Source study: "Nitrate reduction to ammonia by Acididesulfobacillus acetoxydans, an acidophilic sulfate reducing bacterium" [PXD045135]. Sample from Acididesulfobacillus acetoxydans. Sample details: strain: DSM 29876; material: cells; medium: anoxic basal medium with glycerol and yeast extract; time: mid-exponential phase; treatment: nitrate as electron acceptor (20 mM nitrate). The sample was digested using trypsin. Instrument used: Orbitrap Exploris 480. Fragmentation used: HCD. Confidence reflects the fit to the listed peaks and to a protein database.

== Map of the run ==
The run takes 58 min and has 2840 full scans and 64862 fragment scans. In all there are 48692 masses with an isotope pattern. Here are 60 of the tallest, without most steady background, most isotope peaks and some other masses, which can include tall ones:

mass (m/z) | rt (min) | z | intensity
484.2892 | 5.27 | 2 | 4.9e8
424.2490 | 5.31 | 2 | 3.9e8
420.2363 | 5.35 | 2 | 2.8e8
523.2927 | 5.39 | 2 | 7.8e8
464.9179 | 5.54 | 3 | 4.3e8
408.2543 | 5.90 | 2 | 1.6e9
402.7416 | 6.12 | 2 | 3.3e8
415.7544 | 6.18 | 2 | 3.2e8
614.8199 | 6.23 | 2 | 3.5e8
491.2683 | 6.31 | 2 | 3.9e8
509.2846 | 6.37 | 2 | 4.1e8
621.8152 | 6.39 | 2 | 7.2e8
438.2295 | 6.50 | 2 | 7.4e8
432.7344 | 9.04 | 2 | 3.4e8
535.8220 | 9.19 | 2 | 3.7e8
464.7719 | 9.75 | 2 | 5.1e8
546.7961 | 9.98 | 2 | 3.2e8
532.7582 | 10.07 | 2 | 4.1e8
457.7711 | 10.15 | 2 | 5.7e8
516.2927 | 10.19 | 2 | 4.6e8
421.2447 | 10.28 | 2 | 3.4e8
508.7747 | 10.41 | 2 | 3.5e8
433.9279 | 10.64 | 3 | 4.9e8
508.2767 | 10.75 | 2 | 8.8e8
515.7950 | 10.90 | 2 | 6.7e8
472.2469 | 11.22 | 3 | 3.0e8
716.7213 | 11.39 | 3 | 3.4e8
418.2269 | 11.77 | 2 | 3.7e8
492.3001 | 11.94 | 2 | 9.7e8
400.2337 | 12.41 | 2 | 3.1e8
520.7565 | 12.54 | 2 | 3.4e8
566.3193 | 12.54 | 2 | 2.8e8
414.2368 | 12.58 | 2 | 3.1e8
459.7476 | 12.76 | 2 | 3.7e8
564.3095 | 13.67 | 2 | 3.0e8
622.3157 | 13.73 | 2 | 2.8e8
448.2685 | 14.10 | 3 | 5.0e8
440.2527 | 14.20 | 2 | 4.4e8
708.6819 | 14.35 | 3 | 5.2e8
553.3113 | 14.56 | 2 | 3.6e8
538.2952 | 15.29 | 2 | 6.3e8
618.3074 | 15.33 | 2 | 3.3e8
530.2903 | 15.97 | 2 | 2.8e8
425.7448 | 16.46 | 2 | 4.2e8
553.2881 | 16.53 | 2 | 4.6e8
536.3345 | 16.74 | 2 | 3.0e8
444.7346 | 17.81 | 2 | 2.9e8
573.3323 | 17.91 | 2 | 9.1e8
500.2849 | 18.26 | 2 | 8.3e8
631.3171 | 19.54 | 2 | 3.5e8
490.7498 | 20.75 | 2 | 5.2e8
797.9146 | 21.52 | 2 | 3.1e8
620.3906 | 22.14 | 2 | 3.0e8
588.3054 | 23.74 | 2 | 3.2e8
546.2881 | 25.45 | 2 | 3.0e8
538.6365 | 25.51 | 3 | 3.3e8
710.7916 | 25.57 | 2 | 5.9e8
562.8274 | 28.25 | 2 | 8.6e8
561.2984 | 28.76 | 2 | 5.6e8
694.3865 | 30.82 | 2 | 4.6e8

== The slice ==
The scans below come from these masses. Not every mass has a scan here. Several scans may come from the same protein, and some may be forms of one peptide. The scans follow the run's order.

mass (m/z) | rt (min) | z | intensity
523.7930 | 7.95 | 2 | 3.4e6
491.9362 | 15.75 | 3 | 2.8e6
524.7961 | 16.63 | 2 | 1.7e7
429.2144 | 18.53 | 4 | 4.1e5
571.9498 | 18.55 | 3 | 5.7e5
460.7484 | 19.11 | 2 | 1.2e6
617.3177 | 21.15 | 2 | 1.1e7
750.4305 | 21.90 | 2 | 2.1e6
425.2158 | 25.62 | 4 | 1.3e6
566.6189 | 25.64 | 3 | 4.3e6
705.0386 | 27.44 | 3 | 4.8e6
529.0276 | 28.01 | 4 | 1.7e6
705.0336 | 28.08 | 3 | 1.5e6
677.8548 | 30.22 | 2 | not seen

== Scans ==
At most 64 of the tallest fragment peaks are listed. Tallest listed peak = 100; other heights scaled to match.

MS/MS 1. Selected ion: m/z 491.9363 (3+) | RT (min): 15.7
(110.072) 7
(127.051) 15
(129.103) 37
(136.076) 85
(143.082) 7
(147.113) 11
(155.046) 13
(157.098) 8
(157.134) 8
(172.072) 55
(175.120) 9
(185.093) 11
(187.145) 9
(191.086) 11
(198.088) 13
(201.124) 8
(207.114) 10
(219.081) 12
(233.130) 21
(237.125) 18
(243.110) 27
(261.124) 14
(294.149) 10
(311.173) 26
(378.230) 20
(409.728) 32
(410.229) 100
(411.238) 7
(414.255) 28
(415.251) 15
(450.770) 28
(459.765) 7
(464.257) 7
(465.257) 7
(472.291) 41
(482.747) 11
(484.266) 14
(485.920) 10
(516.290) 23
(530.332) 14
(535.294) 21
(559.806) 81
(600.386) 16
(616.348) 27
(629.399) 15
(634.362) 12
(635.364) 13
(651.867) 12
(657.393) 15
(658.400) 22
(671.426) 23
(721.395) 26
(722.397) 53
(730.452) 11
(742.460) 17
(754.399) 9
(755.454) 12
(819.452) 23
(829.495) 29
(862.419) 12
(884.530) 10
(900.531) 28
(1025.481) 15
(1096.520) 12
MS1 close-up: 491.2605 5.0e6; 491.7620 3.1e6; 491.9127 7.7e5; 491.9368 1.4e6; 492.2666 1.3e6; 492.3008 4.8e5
Fragment matches:
155.046,b_2-NH3
172.072,b_2
175.120,y_1
243.110,b_3
411.238,y_12+++
415.251,y_8++
450.770,y_9++
472.291,y_4
516.290,y_10++
559.806,y_11++
600.386,y_5
616.348,y_12++
651.867,y_13++
671.426,y_6
742.460,y_7
829.495,y_8
900.531,y_9
Peptide: GNALSMASAAKPISR, probability 0.99
Another precursor seems to contribute: YPSVAGIM[Oxidation]K/2 at m/z 491.26, with y_1 147.113, b_2 261.124, y_2 294.149, y_4 464.257, y_5 535.294, y_6 634.362, y_7 721.395

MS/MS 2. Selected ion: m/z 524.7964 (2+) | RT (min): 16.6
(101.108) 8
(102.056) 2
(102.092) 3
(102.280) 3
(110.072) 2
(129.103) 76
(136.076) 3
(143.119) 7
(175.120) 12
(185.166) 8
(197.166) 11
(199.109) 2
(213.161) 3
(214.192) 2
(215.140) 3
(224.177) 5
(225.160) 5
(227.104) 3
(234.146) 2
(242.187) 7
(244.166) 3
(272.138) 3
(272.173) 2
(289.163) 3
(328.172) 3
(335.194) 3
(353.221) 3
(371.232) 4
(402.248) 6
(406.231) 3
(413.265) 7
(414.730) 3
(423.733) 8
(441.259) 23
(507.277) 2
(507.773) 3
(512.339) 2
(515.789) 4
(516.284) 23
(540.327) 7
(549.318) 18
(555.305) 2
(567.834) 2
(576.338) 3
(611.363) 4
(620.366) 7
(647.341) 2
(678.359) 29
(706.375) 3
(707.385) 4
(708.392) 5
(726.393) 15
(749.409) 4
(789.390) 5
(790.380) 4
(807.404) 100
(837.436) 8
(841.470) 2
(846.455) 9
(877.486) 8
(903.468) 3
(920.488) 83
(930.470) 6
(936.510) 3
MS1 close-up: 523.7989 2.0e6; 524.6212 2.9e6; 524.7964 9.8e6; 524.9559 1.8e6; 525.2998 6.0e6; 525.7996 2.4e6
Fragment matches:
101.108,a_1
102.056,imm(E)
175.120,y_1
214.192,a_2
224.177,b_2-H2O
225.160,b_2-NH3
242.187,b_2
272.138,y_2-NH3
289.163,y_2
353.221,b_3-H2O
371.232,b_3
402.248,y_3
515.789,precursor-H2O++
516.284,precursor-NH3++
549.318,y_4
647.341,b_5
678.359,y_5
789.390,y_6-H2O
790.380,y_6-NH3
807.404,y_6
903.468,y_7-NH3
920.488,y_7
Peptide: KLEEFLNR, probability 0.99

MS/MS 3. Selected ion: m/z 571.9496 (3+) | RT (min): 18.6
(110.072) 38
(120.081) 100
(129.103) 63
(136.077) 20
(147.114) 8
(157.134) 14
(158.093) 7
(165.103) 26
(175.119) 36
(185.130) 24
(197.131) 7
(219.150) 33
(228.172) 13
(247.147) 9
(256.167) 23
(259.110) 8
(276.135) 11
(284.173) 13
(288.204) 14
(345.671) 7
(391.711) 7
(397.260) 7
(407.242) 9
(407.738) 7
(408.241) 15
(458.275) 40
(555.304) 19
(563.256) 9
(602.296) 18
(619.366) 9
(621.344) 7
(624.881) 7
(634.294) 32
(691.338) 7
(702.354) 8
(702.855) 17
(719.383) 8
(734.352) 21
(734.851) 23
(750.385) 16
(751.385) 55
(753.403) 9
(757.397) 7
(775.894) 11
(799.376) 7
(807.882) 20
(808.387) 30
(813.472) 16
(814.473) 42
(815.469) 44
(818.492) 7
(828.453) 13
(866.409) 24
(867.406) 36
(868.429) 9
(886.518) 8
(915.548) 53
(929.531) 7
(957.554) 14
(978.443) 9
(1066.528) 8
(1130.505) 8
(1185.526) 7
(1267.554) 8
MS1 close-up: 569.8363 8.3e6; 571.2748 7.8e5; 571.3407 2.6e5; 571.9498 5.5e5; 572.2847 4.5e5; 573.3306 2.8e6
Fragment matches:
110.072,imm(H)
120.081,imm(F)
129.103,y_1-H2O
147.114,y_1
219.150,a_2
247.147,b_2
284.173,y_2
397.260,y_3
602.296,y_10-CH4SO++
634.294,y_10++
702.354,y_12-CH4SO++
734.352,y_12++
734.851,y_12++ isotope
799.376,y_13-NH3++
807.882,y_13++
808.387,y_13++ isotope
1066.528,y_9-CH4SO
1130.505,y_9
1267.554,y_10
Peptide: VFSIHDM[Oxidation]DDQILHK, probability 0.99

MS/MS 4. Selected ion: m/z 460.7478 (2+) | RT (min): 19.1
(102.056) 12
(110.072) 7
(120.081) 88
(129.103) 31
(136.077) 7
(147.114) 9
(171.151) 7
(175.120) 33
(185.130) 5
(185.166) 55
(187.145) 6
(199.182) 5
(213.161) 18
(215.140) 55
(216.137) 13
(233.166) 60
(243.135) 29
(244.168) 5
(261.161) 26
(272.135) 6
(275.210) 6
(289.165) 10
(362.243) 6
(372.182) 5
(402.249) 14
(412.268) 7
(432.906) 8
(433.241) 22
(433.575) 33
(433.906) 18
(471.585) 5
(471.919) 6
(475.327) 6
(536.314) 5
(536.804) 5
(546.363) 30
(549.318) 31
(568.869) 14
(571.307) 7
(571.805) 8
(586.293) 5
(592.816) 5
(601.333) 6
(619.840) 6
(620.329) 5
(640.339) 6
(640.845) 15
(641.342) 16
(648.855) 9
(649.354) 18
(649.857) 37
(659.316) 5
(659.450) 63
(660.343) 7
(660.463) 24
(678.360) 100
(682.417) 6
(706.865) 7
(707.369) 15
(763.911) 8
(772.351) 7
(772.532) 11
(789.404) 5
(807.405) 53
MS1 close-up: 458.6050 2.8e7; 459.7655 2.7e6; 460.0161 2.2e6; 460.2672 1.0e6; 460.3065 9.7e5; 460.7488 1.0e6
Against scan 2, the neutral mass is about 128.10 Da lighter. Recurring here: scan 2's y_1, y_2, y_3, y_4, y_5 and y_6. Moved by the same mass: scan 2's b_3 to 243.135 (b_2 here).
Fragment matches:
102.056,imm(E)
120.081,imm(F)
175.120,y_1
215.140,a_2
243.135,b_2
272.135,y_2-NH3
289.165,y_2
372.182,b_3
402.249,y_3
549.318,y_4
660.343,y_5-H2O
678.360,y_5
789.404,y_6-H2O
807.405,y_6
Peptide: LEEFLNR, probability 0.99

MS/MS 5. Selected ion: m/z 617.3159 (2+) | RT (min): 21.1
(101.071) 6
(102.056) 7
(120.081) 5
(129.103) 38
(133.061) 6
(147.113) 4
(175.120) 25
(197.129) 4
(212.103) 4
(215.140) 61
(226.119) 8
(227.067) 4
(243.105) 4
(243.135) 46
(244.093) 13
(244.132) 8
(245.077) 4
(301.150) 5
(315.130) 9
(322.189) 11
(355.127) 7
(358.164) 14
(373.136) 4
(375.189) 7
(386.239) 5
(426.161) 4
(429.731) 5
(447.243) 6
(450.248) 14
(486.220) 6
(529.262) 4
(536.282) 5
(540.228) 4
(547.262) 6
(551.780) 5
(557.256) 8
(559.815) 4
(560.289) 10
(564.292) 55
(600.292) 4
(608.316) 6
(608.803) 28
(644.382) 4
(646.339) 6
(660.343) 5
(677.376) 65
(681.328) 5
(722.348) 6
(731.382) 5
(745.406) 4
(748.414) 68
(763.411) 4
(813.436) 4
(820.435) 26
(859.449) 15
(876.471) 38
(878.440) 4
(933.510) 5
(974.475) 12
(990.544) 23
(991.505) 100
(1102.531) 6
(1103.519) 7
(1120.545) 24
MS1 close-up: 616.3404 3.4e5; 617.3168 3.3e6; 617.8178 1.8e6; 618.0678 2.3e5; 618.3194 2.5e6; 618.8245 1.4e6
Fragment matches:
101.071,imm(Q)
102.056,imm(E)
120.081,imm(F)
175.120,y_1
215.140,a_2
227.067,ED-H2O internal
243.135,b_2
244.093,DQ internal
245.077,ED internal
315.130,DQA internal
322.189,y_2
355.127,EDQ-H2O internal
358.164,b_3
373.136,EDQ internal
450.248,y_3
486.220,b_4
529.262,a_5
540.228,b_5-NH3
547.262,y_4-NH3
557.256,b_5
564.292,y_4
608.316,precursor-H2O++
608.803,precursor-NH3++
660.343,y_5-NH3
677.376,y_5
731.382,y_6-NH3
748.414,y_6
859.449,y_7-NH3
876.471,y_7
974.475,y_8-NH3
991.505,y_8
1102.531,y_9-H2O
1103.519,y_9-NH3
1120.545,y_9
Peptide: LEDQALNQFR, probability 0.99
Another precursor seems to contribute: DKGIGQVVFDR/2 at m/z 617.34, with b_2 244.132, b_3 301.150, y_4 536.282, y_6 763.411, y_7 820.435, y_9 990.544

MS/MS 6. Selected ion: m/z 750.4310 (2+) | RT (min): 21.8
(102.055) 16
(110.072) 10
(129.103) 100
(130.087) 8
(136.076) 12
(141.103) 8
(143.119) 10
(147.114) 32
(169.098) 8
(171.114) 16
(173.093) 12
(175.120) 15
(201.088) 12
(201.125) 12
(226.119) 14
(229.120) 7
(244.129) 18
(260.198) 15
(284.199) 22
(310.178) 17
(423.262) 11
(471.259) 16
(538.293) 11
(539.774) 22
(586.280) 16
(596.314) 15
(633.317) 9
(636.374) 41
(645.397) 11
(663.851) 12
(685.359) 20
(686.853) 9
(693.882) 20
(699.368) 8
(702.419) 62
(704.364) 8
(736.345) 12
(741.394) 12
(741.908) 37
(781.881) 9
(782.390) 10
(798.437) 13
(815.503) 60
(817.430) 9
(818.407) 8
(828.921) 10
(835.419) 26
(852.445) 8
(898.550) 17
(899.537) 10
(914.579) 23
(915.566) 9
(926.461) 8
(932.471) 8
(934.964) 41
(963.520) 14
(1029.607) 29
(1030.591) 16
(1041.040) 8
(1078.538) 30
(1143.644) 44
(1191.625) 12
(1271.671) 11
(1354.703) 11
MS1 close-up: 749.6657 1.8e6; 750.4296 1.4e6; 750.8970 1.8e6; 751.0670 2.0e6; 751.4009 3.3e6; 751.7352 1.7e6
Fragment matches:
129.103,y_1-H2O
130.087,y_1-NH3
143.119,LG-CO internal
147.114,y_1
171.114,LG internal
201.125,a_2
229.120,b_2
244.129,DK internal
260.198,y_2
471.259,b_4
586.280,b_5
636.374,y_12++
645.397,y_6
685.359,b_6
693.882,y_13++
702.419,y_7
741.908,precursor-NH3++
798.437,b_7
815.503,y_8
914.579,y_9
1029.607,y_10
1143.644,y_11
Peptide: IDKNDVLGGQSILK, probability 0.99
Another precursor seems to contribute: MRDSFVVKDLYK/2 at m/z 750.90, with y_2 310.178, y_3 423.262, y_4 538.293, b_6 736.345, b_7 835.419, b_8 963.520, b_9 1078.538, b_10 1191.625

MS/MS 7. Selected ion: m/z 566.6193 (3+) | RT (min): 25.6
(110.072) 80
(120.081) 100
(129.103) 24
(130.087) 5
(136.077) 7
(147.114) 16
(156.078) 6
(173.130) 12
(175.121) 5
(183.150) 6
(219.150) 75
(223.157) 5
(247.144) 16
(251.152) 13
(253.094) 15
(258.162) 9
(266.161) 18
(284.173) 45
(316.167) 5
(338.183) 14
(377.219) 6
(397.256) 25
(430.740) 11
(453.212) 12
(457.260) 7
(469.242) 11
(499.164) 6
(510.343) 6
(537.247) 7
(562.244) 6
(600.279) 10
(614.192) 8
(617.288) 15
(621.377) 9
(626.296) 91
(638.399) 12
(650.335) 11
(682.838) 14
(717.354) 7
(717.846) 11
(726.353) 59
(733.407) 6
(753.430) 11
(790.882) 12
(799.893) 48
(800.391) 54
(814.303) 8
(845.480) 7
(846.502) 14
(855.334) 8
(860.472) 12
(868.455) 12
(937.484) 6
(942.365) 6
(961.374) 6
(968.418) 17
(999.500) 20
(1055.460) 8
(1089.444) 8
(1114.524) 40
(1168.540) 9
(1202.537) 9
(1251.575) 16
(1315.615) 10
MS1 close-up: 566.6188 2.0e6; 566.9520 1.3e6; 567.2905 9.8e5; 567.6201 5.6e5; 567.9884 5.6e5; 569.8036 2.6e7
Relative to scan 3, this peptide measures about 15.99 Da lighter. The peaks in common include that scan's b_2, y_1, y_2 and y_3. Moved by the same mass, divided by the ion's charge: scan 3's y_9 to 1114.524, y_10 to 1251.575, y_10++ to 626.296, y_12++ to 726.353, y_13++ to 799.893.
Fragment matches:
110.072,imm(H)
120.081,imm(F)
129.103,y_1-H2O
130.087,y_1-NH3
147.114,y_1
219.150,a_2
223.157,IH-CO internal
247.144,b_2
251.152,IH internal
253.094,HD internal
266.161,y_2-H2O
284.173,y_2
316.167,b_3-H2O
338.183,SIH internal
377.219,y_6++
397.256,y_3
453.212,SIHD internal
499.164,HDMD internal
510.343,y_4
617.288,y_10-H2O++
621.377,y_5-NH3
626.296,y_10++
638.399,y_5
682.838,y_11++
717.354,y_12-H2O++
717.846,y_12-NH3++
726.353,y_12++
753.430,y_6
790.882,y_13-H2O++
799.893,y_13++
800.391,y_13++ isotope
868.455,y_7
999.500,y_8
1114.524,y_9
1251.575,y_10
Peptide: VFSIHDMDDQILHK, probability 0.99

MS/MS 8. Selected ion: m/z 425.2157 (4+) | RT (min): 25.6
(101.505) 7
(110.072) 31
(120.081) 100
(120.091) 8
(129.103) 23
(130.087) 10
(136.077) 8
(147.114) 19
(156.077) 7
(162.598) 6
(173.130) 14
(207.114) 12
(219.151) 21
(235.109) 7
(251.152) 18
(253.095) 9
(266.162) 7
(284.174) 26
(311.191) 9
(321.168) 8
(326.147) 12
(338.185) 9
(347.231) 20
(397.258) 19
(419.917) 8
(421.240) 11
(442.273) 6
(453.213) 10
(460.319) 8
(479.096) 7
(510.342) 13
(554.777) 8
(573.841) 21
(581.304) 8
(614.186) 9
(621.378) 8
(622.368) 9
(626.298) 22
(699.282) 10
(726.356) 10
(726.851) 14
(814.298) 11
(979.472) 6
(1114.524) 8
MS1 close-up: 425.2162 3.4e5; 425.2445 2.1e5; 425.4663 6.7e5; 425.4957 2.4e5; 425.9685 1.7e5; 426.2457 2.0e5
The same neutral mass as scan 7, in a different charge state and at about the same time. Recurring here: scan 7's y_1, y_2, y_3, y_4, y_9, y_10++ and y_12++.
Fragment matches:
110.072,imm(H)
120.081,imm(F)
129.103,y_1-H2O
130.087,y_1-NH3
147.114,y_1
207.114,FS-CO internal
219.151,a_2
235.109,FS internal
251.152,IH internal
253.095,HD internal
266.162,y_2-H2O
284.174,y_2
311.191,y_5-NH3++
338.185,SIH internal
397.258,y_3
453.213,SIHD internal
510.342,y_4
621.378,y_5-NH3
626.298,y_10++
726.356,y_12++
726.851,y_12++ isotope
1114.524,y_9
Peptide: VFSIHDMDDQILHK, probability 0.99

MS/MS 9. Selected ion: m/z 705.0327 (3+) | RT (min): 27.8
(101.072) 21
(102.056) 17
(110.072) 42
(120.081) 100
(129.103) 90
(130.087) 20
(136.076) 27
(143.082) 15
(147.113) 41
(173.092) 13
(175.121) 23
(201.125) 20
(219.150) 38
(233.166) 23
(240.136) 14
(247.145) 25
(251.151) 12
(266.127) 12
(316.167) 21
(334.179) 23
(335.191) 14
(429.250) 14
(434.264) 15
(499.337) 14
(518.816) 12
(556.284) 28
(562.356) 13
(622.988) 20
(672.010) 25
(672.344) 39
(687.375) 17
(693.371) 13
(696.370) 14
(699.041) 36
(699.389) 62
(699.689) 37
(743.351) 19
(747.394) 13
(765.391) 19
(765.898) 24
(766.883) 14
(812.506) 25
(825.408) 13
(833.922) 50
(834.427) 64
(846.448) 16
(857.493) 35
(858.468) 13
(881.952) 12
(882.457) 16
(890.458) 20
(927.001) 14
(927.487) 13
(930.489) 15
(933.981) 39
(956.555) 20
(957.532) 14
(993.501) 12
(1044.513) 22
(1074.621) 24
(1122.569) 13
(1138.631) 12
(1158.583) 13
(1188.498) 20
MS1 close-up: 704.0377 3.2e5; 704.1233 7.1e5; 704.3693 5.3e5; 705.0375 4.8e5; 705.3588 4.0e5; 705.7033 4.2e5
Against scan 7, the neutral mass is about 415.24 Da heavier. The peaks in common include that scan's b_2 and y_1. Moved by the same mass, divided by the ion's charge: that scan's y_3 to 812.506 (y_7 here), y_10++ to 833.922 (y_14++ here), y_11++ to 890.458 (y_15++ here), y_12++ to 933.981 (y_16++ here).
Fragment matches:
101.072,imm(Q)
110.072,imm(H)
120.081,imm(F)
129.103,y_1-H2O
130.087,y_1-NH3
147.113,y_1
219.150,a_2
247.145,b_2
316.167,b_3-H2O
334.179,b_3
335.191,y_3
429.250,b_4-H2O
434.264,y_4
518.816,y_9-NH3++
562.356,y_5
622.988,y_16+++
672.010,y_17+++
672.344,y_17+++ isotope
699.041,precursor-H2O+++
765.391,y_13++
765.898,y_13++ isotope
812.506,y_7
825.408,y_14-NH3++
833.922,y_14++
834.427,y_14++ isotope
881.952,y_15-NH3++
882.457,y_15-NH3++ isotope
890.458,y_15++
933.981,y_16++
1188.498,b_10
Peptide: VFSIHDMDDQILHKVTSK, probability 0.99

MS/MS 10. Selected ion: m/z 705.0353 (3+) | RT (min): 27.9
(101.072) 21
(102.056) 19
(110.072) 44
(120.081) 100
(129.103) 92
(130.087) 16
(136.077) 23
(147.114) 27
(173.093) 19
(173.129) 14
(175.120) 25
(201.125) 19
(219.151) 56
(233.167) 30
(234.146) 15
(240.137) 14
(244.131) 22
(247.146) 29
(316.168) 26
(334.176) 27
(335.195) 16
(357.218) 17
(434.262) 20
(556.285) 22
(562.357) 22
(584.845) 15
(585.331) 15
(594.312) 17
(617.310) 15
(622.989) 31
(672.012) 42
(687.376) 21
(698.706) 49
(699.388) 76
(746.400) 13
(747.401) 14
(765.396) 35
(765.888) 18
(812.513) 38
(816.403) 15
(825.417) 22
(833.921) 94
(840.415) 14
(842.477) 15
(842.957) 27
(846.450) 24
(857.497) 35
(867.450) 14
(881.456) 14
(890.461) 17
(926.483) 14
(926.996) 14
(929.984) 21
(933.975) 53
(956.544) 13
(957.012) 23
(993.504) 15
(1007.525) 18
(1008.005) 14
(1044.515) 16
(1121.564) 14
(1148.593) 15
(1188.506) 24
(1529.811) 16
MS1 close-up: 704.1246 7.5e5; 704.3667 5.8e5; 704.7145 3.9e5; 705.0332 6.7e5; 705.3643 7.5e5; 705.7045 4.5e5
The same precursor as scan 9 and at about the same time. Shared peaks include scan 9's y_5, y_7, y_13++, y_14++, y_15++, y_16++, y_16+++ and y_17+++.
Fragment matches:
101.072,imm(Q)
110.072,imm(H)
120.081,imm(F)
129.103,y_1-H2O
130.087,y_1-NH3
147.114,y_1
173.129,SI-CO internal
201.125,SI internal
219.151,a_2
234.146,y_2
247.146,b_2
316.168,b_3-H2O
334.176,b_3
335.195,y_3
434.262,y_4
562.357,y_5
584.845,y_10++
622.989,y_16+++
672.012,y_17+++
765.396,y_13++
812.513,y_7
825.417,y_14-NH3++
833.921,y_14++
840.415,b_14++
881.456,y_15-H2O++
890.461,y_15++
933.975,y_16++
1007.525,y_17++
1188.506,b_10
Peptide: VFSIHDMDDQILHKVTSK, probability 0.99

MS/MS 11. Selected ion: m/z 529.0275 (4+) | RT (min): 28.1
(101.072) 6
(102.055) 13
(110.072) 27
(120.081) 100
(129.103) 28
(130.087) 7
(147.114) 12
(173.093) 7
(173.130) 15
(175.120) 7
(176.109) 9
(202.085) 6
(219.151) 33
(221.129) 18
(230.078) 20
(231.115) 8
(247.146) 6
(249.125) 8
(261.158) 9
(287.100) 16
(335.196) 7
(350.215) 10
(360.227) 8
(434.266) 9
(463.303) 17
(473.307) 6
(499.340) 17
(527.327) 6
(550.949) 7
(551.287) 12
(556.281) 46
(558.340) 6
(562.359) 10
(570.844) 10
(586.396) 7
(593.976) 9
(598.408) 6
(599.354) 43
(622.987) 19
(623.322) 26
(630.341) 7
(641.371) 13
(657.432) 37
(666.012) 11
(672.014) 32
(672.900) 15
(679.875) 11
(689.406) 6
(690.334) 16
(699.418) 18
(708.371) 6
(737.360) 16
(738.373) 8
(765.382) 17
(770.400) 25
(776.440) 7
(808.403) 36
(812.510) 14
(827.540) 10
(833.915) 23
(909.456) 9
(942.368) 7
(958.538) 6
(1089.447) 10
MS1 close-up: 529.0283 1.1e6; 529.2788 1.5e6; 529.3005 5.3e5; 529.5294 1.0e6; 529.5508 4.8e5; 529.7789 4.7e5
The same neutral mass as scan 10, in a different charge state and at about the same time. Shared peaks include that scan's y_3, y_4, y_5, y_7, y_13++, y_14++, y_16+++ and y_17+++.
Fragment matches:
101.072,imm(Q)
110.072,imm(H)
120.081,imm(F)
129.103,y_1-H2O
130.087,y_1-NH3
147.114,y_1
219.151,a_2
247.146,b_2
335.196,y_3
350.215,y_6++
434.266,y_4
463.303,y_8++
527.327,y_9++
556.281,y_14+++
562.359,y_5
593.976,y_15+++
622.987,y_16+++
623.322,y_16+++ isotope
672.014,y_17+++
699.418,y_6
765.382,y_13++
812.510,y_7
833.915,y_14++
Peptide: VFSIHDMDDQILHKVTSK, probability 0.99
Another precursor seems to contribute: NDGIAILVGGK/2 at m/z 528.81, with b_2 230.078, y_3 261.158, b_3 287.100, y_4 360.227, y_5 473.307, y_6 586.396, y_7 657.432, y_9 827.540

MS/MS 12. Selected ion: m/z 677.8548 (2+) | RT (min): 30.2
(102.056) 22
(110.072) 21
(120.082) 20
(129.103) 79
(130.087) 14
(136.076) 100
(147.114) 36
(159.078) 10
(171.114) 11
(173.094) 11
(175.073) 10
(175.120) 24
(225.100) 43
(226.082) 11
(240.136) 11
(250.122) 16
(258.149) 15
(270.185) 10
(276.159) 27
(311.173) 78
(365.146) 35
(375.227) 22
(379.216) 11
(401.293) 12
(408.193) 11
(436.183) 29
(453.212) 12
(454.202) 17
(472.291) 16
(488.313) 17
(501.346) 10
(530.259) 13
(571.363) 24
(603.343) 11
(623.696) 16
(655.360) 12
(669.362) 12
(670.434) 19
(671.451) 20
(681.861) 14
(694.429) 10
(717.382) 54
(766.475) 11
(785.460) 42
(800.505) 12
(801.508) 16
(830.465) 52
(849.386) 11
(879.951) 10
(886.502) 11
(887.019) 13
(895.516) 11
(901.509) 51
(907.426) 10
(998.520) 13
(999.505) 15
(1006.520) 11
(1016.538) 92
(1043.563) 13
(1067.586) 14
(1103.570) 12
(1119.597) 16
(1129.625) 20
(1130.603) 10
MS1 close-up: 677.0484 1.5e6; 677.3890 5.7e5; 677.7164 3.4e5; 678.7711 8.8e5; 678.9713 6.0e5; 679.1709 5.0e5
Fragment matches: none made
Peptide: none found

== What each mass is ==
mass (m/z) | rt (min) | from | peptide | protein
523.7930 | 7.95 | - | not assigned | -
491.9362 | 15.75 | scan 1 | GNALSMASAAKPISR | Polymerase beta nucleotidyltransferase domain-containing protein (A0A8S0XV38)
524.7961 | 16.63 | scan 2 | KLEEFLNR | Polymerase beta nucleotidyltransferase domain-containing protein (A0A8S0XV38)
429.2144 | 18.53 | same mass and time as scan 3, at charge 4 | VFSIHDM[Oxidation]DDQILHK | Polymerase beta nucleotidyltransferase domain-containing protein (A0A8S0XV38)
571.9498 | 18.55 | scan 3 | VFSIHDM[Oxidation]DDQILHK | Polymerase beta nucleotidyltransferase domain-containing protein (A0A8S0XV38)
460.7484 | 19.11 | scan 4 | LEEFLNR | Polymerase beta nucleotidyltransferase domain-containing protein (A0A8S0XV38)
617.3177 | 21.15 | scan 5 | LEDQALNQFR | Hydantoin utilization protein A (A0A8S0W2N5)
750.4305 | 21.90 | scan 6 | IDKNDVLGGQSILK | Polymerase beta nucleotidyltransferase domain-containing protein (A0A8S0XV38)
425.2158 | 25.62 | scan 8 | VFSIHDMDDQILHK | Polymerase beta nucleotidyltransferase domain-containing protein (A0A8S0XV38)
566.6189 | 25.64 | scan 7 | VFSIHDMDDQILHK | Polymerase beta nucleotidyltransferase domain-containing protein (A0A8S0XV38)
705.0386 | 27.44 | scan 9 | VFSIHDMDDQILHKVTSK | Polymerase beta nucleotidyltransferase domain-containing protein (A0A8S0XV38)
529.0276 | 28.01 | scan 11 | VFSIHDMDDQILHKVTSK | Polymerase beta nucleotidyltransferase domain-containing protein (A0A8S0XV38)
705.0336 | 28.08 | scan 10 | VFSIHDMDDQILHKVTSK | Polymerase beta nucleotidyltransferase domain-containing protein (A0A8S0XV38)
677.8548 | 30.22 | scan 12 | not assigned | -

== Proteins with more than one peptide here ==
- Scans 1, 2, 3, 4, 6, 7, 8, 9, 10 and 11: 6 peptides of Polymerase beta nucleotidyltransferase domain-containing protein (DEACI_0636, A0A8S0XV38). These scans cover residues 3-16, 76-90, 96-103 and 190-207 of its 213 residues.